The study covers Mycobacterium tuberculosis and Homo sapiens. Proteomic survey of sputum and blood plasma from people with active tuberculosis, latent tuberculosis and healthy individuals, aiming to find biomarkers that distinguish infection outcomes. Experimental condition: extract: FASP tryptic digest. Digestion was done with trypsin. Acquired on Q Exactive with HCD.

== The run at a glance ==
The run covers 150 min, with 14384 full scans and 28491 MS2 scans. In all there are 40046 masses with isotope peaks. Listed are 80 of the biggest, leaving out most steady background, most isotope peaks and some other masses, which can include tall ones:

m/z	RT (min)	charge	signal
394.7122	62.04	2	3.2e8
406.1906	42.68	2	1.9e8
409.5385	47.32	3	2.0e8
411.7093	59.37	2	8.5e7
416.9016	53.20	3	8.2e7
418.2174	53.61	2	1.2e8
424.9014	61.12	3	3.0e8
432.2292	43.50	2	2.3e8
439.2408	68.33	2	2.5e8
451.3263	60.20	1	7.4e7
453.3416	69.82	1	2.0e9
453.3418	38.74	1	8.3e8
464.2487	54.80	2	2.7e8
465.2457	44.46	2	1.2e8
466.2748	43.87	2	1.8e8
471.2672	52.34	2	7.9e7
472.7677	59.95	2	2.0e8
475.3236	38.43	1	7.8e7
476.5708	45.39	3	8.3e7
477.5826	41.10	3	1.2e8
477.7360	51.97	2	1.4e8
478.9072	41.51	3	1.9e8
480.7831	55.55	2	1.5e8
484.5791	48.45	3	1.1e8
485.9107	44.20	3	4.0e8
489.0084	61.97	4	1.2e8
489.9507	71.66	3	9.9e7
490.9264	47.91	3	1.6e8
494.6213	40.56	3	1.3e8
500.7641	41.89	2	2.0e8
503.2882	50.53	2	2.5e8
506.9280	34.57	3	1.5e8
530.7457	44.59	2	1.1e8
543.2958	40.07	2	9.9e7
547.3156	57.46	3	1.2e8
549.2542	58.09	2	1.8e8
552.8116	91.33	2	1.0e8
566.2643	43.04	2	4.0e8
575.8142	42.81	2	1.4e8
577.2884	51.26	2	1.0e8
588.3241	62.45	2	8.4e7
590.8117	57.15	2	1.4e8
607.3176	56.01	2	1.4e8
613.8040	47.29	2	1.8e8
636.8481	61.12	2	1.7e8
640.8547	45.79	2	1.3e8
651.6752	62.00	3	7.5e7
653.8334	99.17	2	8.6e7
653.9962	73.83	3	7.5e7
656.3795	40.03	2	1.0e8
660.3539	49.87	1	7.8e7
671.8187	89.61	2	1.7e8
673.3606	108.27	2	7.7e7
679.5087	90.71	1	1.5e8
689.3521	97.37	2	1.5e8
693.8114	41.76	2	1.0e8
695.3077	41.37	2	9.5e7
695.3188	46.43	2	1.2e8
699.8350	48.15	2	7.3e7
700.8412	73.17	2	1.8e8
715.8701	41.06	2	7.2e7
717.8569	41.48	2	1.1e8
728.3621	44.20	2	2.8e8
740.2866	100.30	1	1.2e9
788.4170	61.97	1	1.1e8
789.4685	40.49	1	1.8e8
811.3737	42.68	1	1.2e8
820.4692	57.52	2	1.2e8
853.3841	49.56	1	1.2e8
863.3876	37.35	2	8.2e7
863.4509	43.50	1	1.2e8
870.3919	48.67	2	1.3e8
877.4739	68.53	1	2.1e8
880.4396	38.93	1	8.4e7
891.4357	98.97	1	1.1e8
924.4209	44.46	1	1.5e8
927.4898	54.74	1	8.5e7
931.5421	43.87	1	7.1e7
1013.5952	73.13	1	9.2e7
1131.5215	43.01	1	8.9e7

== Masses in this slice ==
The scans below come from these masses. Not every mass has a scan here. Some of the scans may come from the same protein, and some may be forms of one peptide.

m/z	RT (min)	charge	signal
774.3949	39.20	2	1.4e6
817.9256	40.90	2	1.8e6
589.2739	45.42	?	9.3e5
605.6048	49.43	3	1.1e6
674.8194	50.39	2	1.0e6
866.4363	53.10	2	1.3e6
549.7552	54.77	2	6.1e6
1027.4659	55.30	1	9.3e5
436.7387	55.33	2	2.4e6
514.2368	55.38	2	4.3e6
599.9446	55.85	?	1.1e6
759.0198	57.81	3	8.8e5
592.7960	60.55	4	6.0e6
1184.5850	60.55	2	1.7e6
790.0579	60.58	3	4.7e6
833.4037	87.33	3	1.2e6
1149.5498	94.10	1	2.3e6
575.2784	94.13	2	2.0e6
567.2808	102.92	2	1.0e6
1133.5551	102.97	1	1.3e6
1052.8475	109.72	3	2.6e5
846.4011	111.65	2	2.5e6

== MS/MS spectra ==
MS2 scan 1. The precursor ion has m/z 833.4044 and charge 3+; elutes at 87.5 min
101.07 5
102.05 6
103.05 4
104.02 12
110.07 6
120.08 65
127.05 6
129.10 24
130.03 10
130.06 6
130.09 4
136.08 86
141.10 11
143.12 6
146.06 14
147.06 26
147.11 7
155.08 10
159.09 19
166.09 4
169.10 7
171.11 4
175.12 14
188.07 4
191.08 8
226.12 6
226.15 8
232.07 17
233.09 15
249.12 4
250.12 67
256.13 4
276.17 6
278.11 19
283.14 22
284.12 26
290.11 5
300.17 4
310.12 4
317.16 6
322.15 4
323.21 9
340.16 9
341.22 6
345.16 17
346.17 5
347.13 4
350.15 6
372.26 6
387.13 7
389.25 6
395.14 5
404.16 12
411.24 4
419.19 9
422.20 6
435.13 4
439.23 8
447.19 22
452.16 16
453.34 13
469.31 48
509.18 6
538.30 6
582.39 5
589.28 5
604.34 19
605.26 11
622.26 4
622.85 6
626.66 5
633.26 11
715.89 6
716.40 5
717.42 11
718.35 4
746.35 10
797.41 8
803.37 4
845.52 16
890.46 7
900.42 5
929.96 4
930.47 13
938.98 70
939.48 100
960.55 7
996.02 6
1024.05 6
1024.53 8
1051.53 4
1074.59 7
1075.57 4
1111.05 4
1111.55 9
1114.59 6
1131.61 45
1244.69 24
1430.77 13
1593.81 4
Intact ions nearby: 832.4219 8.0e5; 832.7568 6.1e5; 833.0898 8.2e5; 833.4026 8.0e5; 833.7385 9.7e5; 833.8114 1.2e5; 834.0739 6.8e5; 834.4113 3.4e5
Leading candidate: NYC(+71.04)GLPGEYWLGNDKISQLTR (prob. 0.90)
Source protein: Fibrinogen beta chain (FGB, P02675)
Annotated peaks:
175.12: y1
276.17: y2
389.25: y3
604.34: y5
717.42: y6
845.52: y7
960.55: y8
1074.59: y9
1131.61: y10
1244.69: y11
622.85: y11++
1430.77: y12
715.89: y12++
1593.81: y13
797.41: y13++
890.46: y15++
938.98: y16++
1111.05: y19++
278.11: b2
452.16: b3
509.18: b4
622.26: b5
1114.59: y10-NH3
929.96: y16-H2O++
930.47: y16-NH3++
435.13: b3-NH3
250.12: a2
143.12: internal GL-CO
155.08: internal PG
171.11: internal GL
232.07: internal C(+71.04)G
284.12: internal PGE
300.17: internal WL
322.15: internal YW-CO
345.16: internal C(+71.04)GL
350.15: internal YW
395.14: internal YC(+71.04)G
447.19: internal PGEY
633.26: internal PGEYW
746.35: internal PGEYWL
101.07: immonium Q
102.05: immonium E
136.08: immonium Y
159.09: immonium W
939.48: y16++ M+1
1111.55: y19++ M+1

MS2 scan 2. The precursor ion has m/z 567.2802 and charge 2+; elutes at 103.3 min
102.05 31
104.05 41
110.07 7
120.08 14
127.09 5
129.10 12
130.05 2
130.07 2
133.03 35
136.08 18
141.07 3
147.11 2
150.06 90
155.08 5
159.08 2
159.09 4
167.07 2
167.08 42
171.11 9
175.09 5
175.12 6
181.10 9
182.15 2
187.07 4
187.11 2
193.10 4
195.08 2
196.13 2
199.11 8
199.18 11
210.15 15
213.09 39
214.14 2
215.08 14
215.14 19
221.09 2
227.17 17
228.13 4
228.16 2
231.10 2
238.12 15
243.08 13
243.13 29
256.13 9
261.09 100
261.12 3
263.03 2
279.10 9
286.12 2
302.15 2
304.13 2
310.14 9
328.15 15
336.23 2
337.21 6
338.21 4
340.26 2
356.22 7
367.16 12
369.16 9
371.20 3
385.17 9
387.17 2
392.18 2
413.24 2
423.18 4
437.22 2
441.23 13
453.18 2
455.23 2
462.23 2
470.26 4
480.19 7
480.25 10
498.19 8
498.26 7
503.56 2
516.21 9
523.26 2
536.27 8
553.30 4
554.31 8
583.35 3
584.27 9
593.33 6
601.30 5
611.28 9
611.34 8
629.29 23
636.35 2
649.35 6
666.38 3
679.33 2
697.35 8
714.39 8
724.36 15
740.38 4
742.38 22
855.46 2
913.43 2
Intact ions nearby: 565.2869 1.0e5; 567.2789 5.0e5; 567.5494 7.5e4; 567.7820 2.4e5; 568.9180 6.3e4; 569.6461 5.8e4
Leading candidate: MGPTELLIEM (prob. 0.99)
Source protein: Fibrinogen beta chain (FGB, P02675)
Annotated peaks:
150.06: y1
279.10: y2
392.18: y3
286.12: b3
387.17: b4
516.21: b5
629.29: b6
742.38: b7
855.46: b8
261.09: y2-H2O
369.16: b4-H2O
611.28: b6-H2O
724.36: b7-H2O
601.30: a6
714.39: a7
238.12: internal GPT-H2O
256.13: internal GPT
310.14: internal PTE-H2O
328.15: internal PTE
338.21: internal ELL-H2O
340.26: internal LLI
356.22: internal ELL
385.17: internal GPTE
441.23: internal PTEL
554.31: internal PTELL
102.05: immonium E
104.05: immonium M

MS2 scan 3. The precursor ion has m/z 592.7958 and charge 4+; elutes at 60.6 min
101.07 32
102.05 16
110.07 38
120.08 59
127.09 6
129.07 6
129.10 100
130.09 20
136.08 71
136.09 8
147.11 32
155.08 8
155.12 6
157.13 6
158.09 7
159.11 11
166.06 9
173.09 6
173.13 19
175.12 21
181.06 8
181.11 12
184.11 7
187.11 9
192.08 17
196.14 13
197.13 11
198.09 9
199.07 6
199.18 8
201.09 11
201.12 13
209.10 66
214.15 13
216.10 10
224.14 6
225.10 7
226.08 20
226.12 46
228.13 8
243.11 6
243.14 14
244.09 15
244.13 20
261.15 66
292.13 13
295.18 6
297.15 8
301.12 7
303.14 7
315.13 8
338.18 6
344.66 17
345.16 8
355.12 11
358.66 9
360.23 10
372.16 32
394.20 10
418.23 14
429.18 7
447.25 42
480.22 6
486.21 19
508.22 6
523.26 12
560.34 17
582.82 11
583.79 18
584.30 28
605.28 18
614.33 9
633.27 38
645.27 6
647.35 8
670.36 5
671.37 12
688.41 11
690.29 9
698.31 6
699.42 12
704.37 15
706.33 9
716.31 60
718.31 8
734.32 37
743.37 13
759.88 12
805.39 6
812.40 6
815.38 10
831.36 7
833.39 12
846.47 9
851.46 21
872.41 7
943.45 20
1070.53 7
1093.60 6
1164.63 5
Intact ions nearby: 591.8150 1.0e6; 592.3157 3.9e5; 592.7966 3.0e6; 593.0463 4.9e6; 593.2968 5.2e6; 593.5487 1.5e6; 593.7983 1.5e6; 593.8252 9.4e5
Leading candidate: AHYGGFTVQNEANKYQISVNK (prob. 0.99)
Source protein: Fibrinogen beta chain (FGB, P02675)
Annotated peaks:
147.11: y1
261.15: y2
447.25: y4
560.34: y5
851.46: y7
1093.60: y9
1164.63: y10
582.82: y10++
647.35: y11++
704.37: y12++
209.10: b2
372.16: b3
429.18: b4
486.21: b5
633.27: b6
734.32: b7
833.39: b8
129.10: y1-H2O
130.09: y1-NH3
243.14: y2-H2O
244.13: y2-NH3
671.37: y6-NH3
759.88: y13-NH3++
716.31: b7-H2O
358.66: b7-H2O++
815.38: b8-H2O
943.45: b9-H2O
181.11: a2
605.28: a6
706.33: a7
805.39: a8
159.11: internal SV-CO
173.09: internal EA-CO
173.13: internal TV-CO
187.11: internal SV
201.09: internal EA
201.12: internal TV
216.10: internal NE-CO
226.08: internal NE-H2O
228.13: internal VQ
243.11: internal QN
244.09: internal NE
292.13: internal YQ
315.13: internal NEA
101.07: immonium Q
102.05: immonium E
110.07: immonium H
120.08: immonium F
136.08: immonium Y

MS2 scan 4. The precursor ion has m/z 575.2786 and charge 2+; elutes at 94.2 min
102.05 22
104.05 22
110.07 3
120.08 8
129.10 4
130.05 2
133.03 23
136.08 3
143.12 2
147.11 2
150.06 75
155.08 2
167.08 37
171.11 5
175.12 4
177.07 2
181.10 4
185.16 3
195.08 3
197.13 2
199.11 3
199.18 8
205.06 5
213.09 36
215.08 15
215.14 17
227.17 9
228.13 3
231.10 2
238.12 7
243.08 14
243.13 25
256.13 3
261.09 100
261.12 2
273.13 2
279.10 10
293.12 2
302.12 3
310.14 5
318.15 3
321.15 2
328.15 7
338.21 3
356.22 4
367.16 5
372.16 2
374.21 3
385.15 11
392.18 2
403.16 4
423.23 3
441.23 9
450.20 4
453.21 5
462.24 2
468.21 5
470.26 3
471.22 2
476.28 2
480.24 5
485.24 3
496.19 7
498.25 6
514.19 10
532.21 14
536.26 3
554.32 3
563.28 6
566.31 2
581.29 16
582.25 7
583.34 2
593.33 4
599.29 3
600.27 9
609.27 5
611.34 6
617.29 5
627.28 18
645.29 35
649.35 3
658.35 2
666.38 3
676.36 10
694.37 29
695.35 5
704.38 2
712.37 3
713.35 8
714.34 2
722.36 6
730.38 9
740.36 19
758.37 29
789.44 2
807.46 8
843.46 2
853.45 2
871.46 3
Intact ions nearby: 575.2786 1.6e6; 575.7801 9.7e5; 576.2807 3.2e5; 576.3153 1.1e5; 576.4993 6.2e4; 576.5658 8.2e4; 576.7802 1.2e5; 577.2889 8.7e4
Relative to scan 2, this peptide measures about 16.00 Da heavier. Recurring here: scan 2's y1, y2 and y3. Moved by the same mass: scan 2's b3 to 302.12, b4 to 403.16, b5 to 532.21, b6 to 645.29, b7 to 758.37.
Leading candidate: M(+15.99)GPTELLIEM (prob. 0.99)
Source protein: Fibrinogen beta chain (FGB, P02675)
Annotated peaks:
150.06: y1
279.10: y2
392.18: y3
205.06: b2
302.12: b3
403.16: b4
532.21: b5
645.29: b6
758.37: b7
871.46: b8
261.09: y2-H2O
238.12: b3-CH4SO
385.15: b4-H2O
468.21: b5-CH4SO
514.19: b5-H2O
581.29: b6-CH4SO
627.28: b6-H2O
694.37: b7-CH4SO
740.36: b7-H2O
807.46: b8-CH4SO
853.45: b8-H2O
177.07: a2
617.29: a6
730.38: a7
843.46: a8
155.08: internal GP
171.11: internal PT-CO
181.10: internal PT-H2O
199.11: internal PT
199.18: internal LL-CO
213.09: internal TE-H2O
215.14: internal EL-CO
227.17: internal LL
231.10: internal TE
243.13: internal EL
256.13: internal GPT
310.14: internal PTE-H2O
328.15: internal PTE
338.21: internal ELL-H2O
356.22: internal ELL
441.23: internal PTEL
102.05: immonium E
104.05: immonium M

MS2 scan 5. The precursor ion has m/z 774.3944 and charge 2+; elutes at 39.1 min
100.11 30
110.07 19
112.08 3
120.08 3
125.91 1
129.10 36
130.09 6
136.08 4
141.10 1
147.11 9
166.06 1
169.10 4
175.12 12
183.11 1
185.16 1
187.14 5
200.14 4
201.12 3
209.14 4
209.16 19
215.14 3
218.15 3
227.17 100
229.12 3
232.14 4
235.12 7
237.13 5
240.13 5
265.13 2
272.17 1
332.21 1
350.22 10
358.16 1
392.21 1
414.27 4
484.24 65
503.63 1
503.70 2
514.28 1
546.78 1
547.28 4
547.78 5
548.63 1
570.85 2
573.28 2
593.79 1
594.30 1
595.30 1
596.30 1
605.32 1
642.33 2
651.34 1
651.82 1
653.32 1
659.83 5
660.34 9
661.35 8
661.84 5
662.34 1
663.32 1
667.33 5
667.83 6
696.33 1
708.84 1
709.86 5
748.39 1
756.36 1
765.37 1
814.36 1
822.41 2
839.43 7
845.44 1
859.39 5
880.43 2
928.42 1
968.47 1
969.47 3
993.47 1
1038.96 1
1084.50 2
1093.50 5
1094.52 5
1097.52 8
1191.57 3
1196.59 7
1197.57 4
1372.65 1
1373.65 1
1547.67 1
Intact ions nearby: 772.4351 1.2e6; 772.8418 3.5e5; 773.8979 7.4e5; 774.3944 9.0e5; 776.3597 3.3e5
Leading candidate: VEKPTC(+71.04)ANGYPAVK (prob. 0.35) / another sequence or form (prob. 0.65)
Source protein: Mucin-5AC (MUC5AC, P98088), if the peptide is right
Annotated peaks:
147.11: y1
414.27: y4
748.39: y7
993.47: y9
1094.52: y10
1191.57: y11
596.30: y11++
660.34: y12++
229.12: b2
129.10: y1-H2O
130.09: y1-NH3
651.34: y12-H2O++
651.82: y12-NH3++
201.12: a2
136.08: immonium Y

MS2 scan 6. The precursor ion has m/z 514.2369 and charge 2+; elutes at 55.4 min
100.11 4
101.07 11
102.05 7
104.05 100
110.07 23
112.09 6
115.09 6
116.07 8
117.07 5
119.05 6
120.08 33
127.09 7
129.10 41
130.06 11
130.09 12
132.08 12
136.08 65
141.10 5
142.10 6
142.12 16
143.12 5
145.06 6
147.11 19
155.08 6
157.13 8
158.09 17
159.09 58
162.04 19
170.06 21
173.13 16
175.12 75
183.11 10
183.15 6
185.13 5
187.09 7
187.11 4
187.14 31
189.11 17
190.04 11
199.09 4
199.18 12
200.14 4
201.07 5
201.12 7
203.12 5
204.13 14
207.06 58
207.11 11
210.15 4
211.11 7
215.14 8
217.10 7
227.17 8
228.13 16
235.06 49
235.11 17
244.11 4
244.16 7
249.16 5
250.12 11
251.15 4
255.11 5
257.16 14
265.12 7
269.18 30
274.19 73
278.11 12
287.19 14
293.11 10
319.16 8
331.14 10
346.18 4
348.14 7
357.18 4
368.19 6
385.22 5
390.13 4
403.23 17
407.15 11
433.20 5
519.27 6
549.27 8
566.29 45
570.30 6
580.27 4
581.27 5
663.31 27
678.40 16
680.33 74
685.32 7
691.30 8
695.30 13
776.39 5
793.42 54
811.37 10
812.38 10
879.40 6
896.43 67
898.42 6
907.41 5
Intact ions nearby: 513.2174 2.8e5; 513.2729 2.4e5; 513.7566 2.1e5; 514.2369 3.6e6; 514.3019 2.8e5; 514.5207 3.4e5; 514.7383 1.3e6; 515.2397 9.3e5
Leading candidate: MCLNYEVR (prob. 0.99)
Source protein: Mucin-5AC (MUC5AC, P98088)
Annotated peaks:
175.12: y1
274.19: y2
403.23: y3
566.29: y4
680.33: y5
793.42: y6
896.43: y7
235.06: b2
348.14: b3
158.09: y1-NH3
257.16: y2-NH3
385.22: y3-H2O
549.27: y4-NH3
663.31: y5-NH3
776.39: y6-NH3
879.40: y7-NH3
207.06: a2
189.11: internal CL-CO
200.14: internal LN-CO
217.10: internal CL
228.13: internal LN
250.12: internal NY-CO
265.12: internal YE-CO
278.11: internal NY
293.11: internal YE
331.14: internal CLN
407.15: internal NYE
102.05: immonium E
104.05: immonium M
112.09: immonium R-NH3
136.08: immonium Y

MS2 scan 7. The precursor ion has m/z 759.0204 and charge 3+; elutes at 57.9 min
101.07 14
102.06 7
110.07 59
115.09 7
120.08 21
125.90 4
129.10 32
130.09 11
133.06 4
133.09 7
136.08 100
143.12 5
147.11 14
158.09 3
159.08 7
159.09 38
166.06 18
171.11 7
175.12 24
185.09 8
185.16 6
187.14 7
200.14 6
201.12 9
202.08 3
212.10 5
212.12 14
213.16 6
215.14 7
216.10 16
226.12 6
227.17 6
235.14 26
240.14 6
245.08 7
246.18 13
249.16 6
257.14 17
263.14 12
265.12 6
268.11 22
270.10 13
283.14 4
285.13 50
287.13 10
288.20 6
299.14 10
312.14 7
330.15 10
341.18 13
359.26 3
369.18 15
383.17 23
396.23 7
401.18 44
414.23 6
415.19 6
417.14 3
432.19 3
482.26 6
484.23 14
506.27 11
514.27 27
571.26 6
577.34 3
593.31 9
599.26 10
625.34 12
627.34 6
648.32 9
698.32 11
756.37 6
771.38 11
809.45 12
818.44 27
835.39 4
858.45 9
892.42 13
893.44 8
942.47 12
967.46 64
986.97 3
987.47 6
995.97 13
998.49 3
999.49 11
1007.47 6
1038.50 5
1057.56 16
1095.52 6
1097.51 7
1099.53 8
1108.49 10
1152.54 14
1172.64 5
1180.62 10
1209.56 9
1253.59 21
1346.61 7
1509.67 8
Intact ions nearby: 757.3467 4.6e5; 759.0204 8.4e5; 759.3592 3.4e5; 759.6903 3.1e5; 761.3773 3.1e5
Leading candidate: FHPGDVIYHTTDGTGGC(+71.04)ISAR (prob. 0.35) / another sequence or form (prob. 0.65)
Source protein: Mucin-5AC (MUC5AC, P98088), if the peptide is right
Annotated peaks:
175.12: y1
835.39: y8
892.42: y9
1007.47: y10
1108.49: y11
1209.56: y12
1346.61: y13
1509.67: y14
995.97: y19++
285.13: b2
158.09: y1-NH3
986.97: y19-H2O++
987.47: y19-NH3++
257.14: a2
216.10: internal GTG
369.18: internal PGDV
432.19: internal GC(+71.04)IS
482.26: internal PGDVI
110.07: immonium H
120.08: immonium F
136.08: immonium Y

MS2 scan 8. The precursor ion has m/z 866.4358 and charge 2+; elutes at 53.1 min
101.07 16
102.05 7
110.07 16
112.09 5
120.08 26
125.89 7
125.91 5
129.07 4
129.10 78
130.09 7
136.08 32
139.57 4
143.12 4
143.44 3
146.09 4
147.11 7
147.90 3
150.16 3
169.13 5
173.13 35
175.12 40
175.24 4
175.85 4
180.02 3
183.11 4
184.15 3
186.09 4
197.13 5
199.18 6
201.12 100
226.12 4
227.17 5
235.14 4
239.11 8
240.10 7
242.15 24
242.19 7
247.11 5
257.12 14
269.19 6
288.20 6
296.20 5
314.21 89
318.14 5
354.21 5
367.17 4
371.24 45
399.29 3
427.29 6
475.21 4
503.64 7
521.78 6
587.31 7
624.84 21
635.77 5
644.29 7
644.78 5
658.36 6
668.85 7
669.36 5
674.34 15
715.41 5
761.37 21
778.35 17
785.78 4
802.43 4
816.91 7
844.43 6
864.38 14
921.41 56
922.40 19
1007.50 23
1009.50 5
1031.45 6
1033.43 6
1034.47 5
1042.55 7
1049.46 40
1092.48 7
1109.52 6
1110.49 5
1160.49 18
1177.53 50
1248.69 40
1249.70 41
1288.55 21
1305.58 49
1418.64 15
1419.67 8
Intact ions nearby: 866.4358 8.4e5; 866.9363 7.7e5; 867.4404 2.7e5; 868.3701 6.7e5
Leading candidate: SLIIQQQGCSSSEPVR (prob. 0.99)
Source protein: Mucin-5AC (MUC5AC, P98088)
Annotated peaks:
175.12: y1
371.24: y3
587.31: y5
674.34: y6
761.37: y7
864.38: y8
921.41: y9
1049.46: y10
1177.53: y11
1305.58: y12
201.12: b2
314.21: b3
427.29: b4
354.21: y3-NH3
1031.45: y10-H2O
1160.49: y11-NH3
1288.55: y12-NH3
644.29: y12-H2O++
644.78: y12-NH3++
183.11: b2-H2O
296.20: b3-H2O
173.13: a2
399.29: a4
169.13: internal PV-CO
186.09: internal QG
197.13: internal PV
199.18: internal LI-CO
227.17: internal LI
242.15: internal IQ
257.12: internal QQ
101.07: immonium Q
102.05: immonium E
112.09: immonium R-NH3

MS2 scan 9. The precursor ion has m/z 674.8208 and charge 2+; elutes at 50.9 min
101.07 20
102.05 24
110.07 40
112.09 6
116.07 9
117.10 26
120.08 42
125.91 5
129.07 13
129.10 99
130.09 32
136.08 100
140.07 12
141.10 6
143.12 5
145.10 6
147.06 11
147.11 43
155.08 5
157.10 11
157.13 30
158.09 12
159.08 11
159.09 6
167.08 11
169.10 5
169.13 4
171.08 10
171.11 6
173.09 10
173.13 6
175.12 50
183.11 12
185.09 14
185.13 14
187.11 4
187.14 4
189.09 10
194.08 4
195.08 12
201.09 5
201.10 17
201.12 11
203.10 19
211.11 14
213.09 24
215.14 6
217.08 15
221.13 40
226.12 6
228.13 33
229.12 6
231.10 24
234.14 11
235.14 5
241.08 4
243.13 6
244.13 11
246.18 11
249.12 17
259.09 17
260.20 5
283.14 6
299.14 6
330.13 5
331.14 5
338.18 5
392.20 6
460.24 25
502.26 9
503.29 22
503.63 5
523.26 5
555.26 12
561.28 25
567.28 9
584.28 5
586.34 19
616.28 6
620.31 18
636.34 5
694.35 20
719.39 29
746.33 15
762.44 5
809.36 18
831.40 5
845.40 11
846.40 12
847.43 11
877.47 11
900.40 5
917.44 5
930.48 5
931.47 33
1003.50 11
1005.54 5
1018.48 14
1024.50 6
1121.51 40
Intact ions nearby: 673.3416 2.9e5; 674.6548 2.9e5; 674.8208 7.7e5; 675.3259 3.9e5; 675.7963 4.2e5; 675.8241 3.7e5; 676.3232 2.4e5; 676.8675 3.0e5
Leading candidate: VQCSPDVGLTC(+71.04)R (prob. 0.65) / another sequence or form (prob. 0.35)
Source protein: Mucin-5AC (MUC5AC, P98088), if the peptide is right
Annotated peaks:
175.12: y1
620.31: y5
719.39: y6
931.47: y8
1121.51: y10
228.13: b2
331.14: b3
158.09: y1-NH3
616.28: y11-H2O++
211.11: b2-NH3
101.07: immonium Q
112.09: immonium R-NH3

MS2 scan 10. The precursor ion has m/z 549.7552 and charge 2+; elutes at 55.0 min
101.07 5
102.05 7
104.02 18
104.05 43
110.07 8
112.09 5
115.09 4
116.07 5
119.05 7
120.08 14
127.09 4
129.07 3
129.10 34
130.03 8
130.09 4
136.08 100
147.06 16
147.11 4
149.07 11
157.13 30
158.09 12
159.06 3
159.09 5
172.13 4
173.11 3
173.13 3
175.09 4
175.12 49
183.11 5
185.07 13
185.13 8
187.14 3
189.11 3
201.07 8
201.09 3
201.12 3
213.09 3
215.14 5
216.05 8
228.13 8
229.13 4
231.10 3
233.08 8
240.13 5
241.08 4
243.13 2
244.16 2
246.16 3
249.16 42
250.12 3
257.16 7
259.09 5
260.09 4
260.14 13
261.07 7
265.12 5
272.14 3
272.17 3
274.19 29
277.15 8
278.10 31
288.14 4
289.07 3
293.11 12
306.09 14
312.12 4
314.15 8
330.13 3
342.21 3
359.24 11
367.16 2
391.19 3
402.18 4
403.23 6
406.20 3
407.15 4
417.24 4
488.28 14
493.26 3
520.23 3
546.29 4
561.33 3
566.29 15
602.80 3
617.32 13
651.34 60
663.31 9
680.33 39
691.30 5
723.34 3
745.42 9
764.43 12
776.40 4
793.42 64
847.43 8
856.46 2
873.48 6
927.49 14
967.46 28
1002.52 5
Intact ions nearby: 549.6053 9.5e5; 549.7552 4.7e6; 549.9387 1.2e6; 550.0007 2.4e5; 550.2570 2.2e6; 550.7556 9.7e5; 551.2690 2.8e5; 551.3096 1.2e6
Compared with scan 6, the neutral mass is about 71.04 Da heavier. Recurring here: scan 6's y1, y2, y3, y4, y5 and y6. Moved by the same mass: scan 6's b2 to 306.09, y7 to 967.46.
Leading candidate: MC(+71.04)LNYEVR (prob. 0.90)
Source protein: Mucin-5AC (MUC5AC, P98088)
Annotated peaks:
175.12: y1
274.19: y2
403.23: y3
566.29: y4
680.33: y5
793.42: y6
967.46: y7
306.09: b2
158.09: y1-NH3
257.16: y2-NH3
663.31: y5-NH3
776.40: y6-NH3
278.10: a2
228.13: internal LN
260.14: internal C(+71.04)L-CO
265.12: internal YE-CO
288.14: internal C(+71.04)L
293.11: internal YE
391.19: internal LNY
402.18: internal C(+71.04)LN
407.15: internal NYE
102.05: immonium E
104.05: immonium M
112.09: immonium R-NH3
136.08: immonium Y

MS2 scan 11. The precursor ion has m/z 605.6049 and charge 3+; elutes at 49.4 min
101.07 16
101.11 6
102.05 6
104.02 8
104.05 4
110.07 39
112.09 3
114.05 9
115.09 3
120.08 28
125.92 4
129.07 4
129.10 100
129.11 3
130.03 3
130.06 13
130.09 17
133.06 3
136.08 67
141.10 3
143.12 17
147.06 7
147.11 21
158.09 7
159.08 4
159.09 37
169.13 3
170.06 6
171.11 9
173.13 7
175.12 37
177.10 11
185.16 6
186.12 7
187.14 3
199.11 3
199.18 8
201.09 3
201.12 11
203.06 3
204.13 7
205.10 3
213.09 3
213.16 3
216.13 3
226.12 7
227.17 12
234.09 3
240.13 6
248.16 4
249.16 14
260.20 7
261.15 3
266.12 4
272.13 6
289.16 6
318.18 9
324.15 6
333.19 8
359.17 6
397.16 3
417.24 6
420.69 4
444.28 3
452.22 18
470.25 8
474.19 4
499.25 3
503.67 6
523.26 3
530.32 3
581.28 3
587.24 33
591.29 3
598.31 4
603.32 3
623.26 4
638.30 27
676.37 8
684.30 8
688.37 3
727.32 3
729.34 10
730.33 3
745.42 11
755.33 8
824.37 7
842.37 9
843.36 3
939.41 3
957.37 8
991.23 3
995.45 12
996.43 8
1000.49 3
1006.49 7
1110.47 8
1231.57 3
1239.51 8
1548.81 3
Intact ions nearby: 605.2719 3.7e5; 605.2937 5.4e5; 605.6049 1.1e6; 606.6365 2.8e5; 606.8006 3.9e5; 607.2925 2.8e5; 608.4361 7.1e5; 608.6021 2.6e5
Leading candidate: KQCSKEDGGGWWYNR picked at isotope +1 (prob. 0.99)
Source protein: Fibrinogen beta chain (FGB, P02675)
Annotated peaks:
175.12: y1
289.16: y2
452.22: y3
638.30: y4
995.45: y8
1110.47: y9
1239.51: y10
843.36: y14++
158.09: y1-NH3
272.13: y2-NH3
240.13: b2-NH3
120.08: b2-H2O++
101.11: a1
101.07: immonium Q
102.05: immonium E
112.09: immonium R-NH3
129.11: immonium R
136.08: immonium Y
159.09: immonium W

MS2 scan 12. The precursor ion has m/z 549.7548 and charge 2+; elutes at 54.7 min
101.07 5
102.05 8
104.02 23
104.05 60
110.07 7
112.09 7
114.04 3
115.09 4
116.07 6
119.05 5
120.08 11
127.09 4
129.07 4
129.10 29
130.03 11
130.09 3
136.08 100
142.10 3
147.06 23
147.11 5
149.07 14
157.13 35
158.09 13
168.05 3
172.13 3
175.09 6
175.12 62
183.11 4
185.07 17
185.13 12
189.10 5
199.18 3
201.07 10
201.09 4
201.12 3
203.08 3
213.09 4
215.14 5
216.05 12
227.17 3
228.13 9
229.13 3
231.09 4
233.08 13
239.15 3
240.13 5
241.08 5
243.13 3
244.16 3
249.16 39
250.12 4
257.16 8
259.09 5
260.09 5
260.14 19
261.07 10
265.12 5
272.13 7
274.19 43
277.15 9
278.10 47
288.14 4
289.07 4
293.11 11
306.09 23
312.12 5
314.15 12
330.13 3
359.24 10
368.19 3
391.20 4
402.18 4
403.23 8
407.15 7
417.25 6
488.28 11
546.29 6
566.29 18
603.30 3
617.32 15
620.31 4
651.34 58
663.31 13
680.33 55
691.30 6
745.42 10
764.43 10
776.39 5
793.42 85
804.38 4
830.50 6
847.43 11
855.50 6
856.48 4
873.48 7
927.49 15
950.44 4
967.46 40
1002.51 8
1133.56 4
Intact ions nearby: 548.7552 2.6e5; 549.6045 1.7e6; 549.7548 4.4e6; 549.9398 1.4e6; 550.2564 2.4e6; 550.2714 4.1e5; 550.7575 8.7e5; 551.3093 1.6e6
The same precursor as scan 10 and at about the same time. Shared peaks include scan 10's b2, y1, y2, y3, y4, y5, y6 and y7.
Leading candidate: MC(+71.04)LNYEVR (prob. 0.90)
Source protein: Mucin-5AC (MUC5AC, P98088)
Annotated peaks:
175.12: y1
274.19: y2
403.23: y3
566.29: y4
680.33: y5
793.42: y6
967.46: y7
306.09: b2
158.09: y1-NH3
257.16: y2-NH3
663.31: y5-NH3
776.39: y6-NH3
950.44: y7-NH3
278.10: a2
228.13: internal LN
260.14: internal C(+71.04)L-CO
265.12: internal YE-CO
288.14: internal C(+71.04)L
293.11: internal YE
391.20: internal LNY
402.18: internal C(+71.04)LN
407.15: internal NYE
102.05: immonium E
104.05: immonium M
112.09: immonium R-NH3
136.08: immonium Y

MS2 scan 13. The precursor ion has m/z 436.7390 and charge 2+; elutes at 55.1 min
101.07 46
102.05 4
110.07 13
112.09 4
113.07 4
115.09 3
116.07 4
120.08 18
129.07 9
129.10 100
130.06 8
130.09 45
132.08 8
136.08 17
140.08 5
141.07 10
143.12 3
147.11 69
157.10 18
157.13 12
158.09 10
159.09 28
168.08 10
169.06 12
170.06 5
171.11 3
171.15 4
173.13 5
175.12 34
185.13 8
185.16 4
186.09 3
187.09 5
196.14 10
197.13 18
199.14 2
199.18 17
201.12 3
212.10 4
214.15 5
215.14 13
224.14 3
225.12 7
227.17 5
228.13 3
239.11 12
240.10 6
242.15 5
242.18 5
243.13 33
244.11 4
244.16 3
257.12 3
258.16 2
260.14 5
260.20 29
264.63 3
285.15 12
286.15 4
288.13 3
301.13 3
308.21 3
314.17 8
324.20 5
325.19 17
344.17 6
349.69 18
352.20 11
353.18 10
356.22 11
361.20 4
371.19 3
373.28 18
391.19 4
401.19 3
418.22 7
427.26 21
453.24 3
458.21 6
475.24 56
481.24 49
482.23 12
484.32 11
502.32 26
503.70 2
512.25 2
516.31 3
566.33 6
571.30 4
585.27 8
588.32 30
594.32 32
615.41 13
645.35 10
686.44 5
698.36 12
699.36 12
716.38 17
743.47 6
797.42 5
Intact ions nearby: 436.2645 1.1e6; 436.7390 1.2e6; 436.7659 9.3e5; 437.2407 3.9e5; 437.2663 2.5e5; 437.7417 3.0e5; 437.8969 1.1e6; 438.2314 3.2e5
Leading candidate: GVQLGGWR (prob. 0.99)
Source protein: Mucin-5AC (MUC5AC, P98088)
Annotated peaks:
175.12: y1
361.20: y2
418.22: y3
475.24: y4
588.32: y5
716.38: y6
157.10: b2
285.15: b3
698.36: b7
158.09: y1-NH3
344.17: y2-NH3
401.19: y3-NH3
458.21: y4-NH3
286.15: y5-NH3++
699.36: y6-NH3
129.10: a2
228.13: internal LGG
301.13: internal GGW
101.07: immonium Q
112.09: immonium R-NH3
159.09: immonium W
Likely interfering peptide: QGALELIK, charge 2, m/z 436.26; its peaks: y1 147.11, b2 186.09, b3 257.12, y2 260.20, y3 373.28, y4 502.32, y5 615.41, y6 686.44, y7 743.47

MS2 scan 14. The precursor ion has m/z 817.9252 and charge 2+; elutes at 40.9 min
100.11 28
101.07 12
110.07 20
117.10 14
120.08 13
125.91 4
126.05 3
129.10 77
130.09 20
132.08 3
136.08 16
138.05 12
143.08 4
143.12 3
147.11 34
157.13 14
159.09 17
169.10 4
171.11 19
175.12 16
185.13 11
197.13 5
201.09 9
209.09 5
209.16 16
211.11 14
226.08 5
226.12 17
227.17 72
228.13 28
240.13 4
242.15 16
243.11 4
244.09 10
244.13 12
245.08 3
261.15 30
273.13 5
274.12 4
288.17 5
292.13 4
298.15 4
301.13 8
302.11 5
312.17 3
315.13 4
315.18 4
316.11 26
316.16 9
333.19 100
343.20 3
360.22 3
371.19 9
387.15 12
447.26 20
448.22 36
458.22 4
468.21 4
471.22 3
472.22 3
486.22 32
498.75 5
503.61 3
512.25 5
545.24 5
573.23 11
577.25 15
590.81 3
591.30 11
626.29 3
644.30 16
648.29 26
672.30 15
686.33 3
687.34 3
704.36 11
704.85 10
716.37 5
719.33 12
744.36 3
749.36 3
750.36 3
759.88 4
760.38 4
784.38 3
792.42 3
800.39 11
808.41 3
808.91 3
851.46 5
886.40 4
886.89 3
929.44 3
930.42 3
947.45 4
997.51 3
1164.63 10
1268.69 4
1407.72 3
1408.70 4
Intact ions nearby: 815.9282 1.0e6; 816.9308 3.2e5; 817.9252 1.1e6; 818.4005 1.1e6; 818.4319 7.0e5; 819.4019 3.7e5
Compared with scan 3, the neutral mass is about 733.32 Da lighter. Recurring here: scan 3's y1, y2, y4, y7, y10 and y12++.
Leading candidate: VQNEANKYQISVNK (prob. 0.99)
Source protein: Fibrinogen beta chain (FGB, P02675)
Annotated peaks:
147.11: y1
261.15: y2
360.22: y3
447.26: y4
851.46: y7
1164.63: y10
1407.72: y12
704.36: y12++
228.13: b2
471.22: b4
784.38: b7
947.45: b8
129.10: y1-H2O
130.09: y1-NH3
244.13: y2-NH3
343.20: y3-NH3
759.88: y13-NH3++
211.11: b2-NH3
929.44: b8-H2O
930.42: b8-NH3
808.91: p-H2O++
315.13: internal NEA
101.07: immonium Q
136.08: immonium Y

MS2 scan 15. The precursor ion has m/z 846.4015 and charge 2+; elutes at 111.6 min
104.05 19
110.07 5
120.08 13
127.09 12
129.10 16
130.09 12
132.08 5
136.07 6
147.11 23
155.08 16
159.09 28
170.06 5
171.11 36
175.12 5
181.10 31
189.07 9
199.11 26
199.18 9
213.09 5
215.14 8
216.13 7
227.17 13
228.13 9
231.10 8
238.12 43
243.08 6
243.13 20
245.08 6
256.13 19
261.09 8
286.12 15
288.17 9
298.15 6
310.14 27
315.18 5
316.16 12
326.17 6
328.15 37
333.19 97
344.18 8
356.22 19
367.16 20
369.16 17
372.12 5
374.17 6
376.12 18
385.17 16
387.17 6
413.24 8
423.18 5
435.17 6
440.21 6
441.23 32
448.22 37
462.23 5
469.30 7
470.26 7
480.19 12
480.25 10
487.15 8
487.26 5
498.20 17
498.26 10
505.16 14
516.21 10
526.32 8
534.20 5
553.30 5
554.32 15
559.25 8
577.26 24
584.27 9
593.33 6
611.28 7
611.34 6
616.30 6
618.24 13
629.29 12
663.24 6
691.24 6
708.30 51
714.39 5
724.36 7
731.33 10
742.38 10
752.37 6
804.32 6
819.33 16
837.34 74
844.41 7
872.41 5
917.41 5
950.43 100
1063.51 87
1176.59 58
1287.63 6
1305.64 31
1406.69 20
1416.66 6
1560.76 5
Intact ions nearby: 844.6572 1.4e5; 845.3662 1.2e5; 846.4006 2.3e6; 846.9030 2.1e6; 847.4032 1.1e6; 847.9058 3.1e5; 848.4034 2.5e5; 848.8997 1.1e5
Compared with scan 2, this peptide measures about 558.24 Da heavier. Recurring here: that scan's b3, b4, b5, b6 and b7. Shifted by that mass: scan 2's y1 to 708.30 (y5 here), y2 to 837.34 (y6 here), y3 to 950.43 (y7 here).
Leading candidate: MGPTELLIEMEDWK (prob. 0.99)
Source protein: Fibrinogen beta chain (FGB, P02675)
Annotated peaks:
147.11: y1
333.19: y2
448.22: y3
577.26: y4
708.30: y5
837.34: y6
950.43: y7
1063.51: y8
1176.59: y9
1305.64: y10
1406.69: y11
752.37: y12++
1560.76: y13
189.07: b2
286.12: b3
387.17: b4
516.21: b5
629.29: b6
742.38: b7
129.10: y1-H2O
130.09: y1-NH3
315.18: y2-H2O
316.16: y2-NH3
559.25: y4-H2O
819.33: y6-H2O
1287.63: y10-H2O
369.16: b4-H2O
498.20: b5-H2O
611.28: b6-H2O
724.36: b7-H2O
714.39: a7
127.09: internal GP-CO
155.08: internal GP
171.11: internal PT-CO
181.10: internal PT-H2O
199.11: internal PT
199.18: internal LL-CO
213.09: internal TE-H2O
215.14: internal EL-CO
227.17: internal LL
231.10: internal TE
238.12: internal GPT-H2O
243.08: internal EM-H2O
243.13: internal EL
245.08: internal ED
256.13: internal GPT
261.09: internal EM
310.14: internal PTE-H2O
326.17: internal TEL-H2O
328.15: internal PTE
344.18: internal TEL
356.22: internal ELL
374.17: internal IEM
376.12: internal MED
385.17: internal GPTE
441.23: internal PTEL
469.30: internal ELLI
487.26: internal LIEM
505.16: internal EMED
554.32: internal PTELL
104.05: immonium M
159.09: immonium W

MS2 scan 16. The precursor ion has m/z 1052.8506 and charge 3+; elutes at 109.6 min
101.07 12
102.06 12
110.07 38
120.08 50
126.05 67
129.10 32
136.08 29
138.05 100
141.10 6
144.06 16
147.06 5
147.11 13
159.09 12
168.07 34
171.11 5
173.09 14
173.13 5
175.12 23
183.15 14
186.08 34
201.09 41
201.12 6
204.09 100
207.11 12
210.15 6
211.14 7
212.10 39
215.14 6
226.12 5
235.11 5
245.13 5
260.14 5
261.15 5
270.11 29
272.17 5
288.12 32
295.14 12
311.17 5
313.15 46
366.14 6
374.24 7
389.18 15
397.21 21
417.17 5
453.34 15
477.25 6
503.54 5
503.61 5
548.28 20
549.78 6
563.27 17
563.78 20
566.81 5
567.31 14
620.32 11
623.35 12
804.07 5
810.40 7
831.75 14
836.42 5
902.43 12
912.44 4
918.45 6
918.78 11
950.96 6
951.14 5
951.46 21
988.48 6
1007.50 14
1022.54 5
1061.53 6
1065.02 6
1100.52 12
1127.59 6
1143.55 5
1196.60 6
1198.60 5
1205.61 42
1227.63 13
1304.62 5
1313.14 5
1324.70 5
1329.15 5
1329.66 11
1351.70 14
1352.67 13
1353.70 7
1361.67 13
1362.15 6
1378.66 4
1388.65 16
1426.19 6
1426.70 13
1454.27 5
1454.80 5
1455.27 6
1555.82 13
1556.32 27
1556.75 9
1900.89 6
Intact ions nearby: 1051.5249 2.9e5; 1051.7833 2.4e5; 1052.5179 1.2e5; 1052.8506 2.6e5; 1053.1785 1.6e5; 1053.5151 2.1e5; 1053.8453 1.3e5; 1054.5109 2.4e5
Leading candidate: AESFPNTPLADLGQDVICSHTEGLIC(+71.04)LNK (prob. 0.65) / another sequence or form (prob. 0.35)
Source protein: Mucin-5AC (MUC5AC, P98088), if the peptide is right
Annotated peaks:
147.11: y1
261.15: y2
374.24: y3
548.28: y4
1388.65: y12
1900.89: y17
950.96: y17++
1007.50: y18++
1065.02: y19++
1100.52: y20++
1205.61: y22++
1313.14: y24++
1361.67: y25++
201.09: b2
288.12: b3
1143.55: b11
1556.75: b15
129.10: y1-H2O
1196.60: y22-H2O++
1304.62: y24-NH3++
1352.67: y25-H2O++
1426.19: y26-H2O++
1426.70: y26-NH3++
270.11: b3-H2O
417.17: b4-H2O
173.09: a2
295.14: internal PNT-H2O
313.15: internal PNT
397.21: internal PLAD
567.31: internal PLADLG
101.07: immonium Q
102.06: immonium E
110.07: immonium H
120.08: immonium F

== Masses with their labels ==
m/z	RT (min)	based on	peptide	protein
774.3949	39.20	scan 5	VEKPTC(+71.04)ANGYPAVK (only a guess)	MUC5AC, if the peptide is right
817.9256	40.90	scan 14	VQNEANKYQISVNK	FGB
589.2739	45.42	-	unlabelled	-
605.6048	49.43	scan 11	KQCSKEDGGGWWYNR picked at isotope +1	FGB
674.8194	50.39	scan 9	VQCSPDVGLTC(+71.04)R (uncertain)	MUC5AC, if the peptide is right
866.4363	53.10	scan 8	SLIIQQQGCSSSEPVR	MUC5AC
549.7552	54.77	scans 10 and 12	MC(+71.04)LNYEVR	MUC5AC
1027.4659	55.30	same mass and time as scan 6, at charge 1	MCLNYEVR	MUC5AC
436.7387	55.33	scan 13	GVQLGGWR	MUC5AC
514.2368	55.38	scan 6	MCLNYEVR	MUC5AC
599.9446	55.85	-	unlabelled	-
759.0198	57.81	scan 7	FHPGDVIYHTTDGTGGC(+71.04)ISAR (only a guess)	MUC5AC, if the peptide is right
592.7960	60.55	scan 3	AHYGGFTVQNEANKYQISVNK	FGB
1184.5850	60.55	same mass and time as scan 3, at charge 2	AHYGGFTVQNEANKYQISVNK	FGB
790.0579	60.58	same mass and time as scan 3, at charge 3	AHYGGFTVQNEANKYQISVNK	FGB
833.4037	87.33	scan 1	NYC(+71.04)GLPGEYWLGNDKISQLTR	FGB
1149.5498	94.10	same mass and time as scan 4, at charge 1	M(+15.99)GPTELLIEM	FGB
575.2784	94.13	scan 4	M(+15.99)GPTELLIEM	FGB
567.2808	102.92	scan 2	MGPTELLIEM	FGB
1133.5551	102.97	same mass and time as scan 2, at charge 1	MGPTELLIEM	FGB
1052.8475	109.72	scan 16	AESFPNTPLADLGQDVICSHTEGLIC(+71.04)LNK (uncertain)	MUC5AC, if the peptide is right
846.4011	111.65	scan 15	MGPTELLIEMEDWK	FGB

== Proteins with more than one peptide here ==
- Scans 1, 2, 3, 4, 11, 14 and 15: 6 peptides of Fibrinogen beta chain (FGB, P02675). These scans cover residues 314-348, 354-374 and 422-436 of its 491 residues.
- Scans 6, 8, 10, 12 and 13: 3 peptides of Mucin-5AC (MUC5AC, P98088). These scans cover residues 686-693, 1830-1837 and 5538-5553 of its 5654 residues. Scans 5, 7, 9 and 16 may belong here too.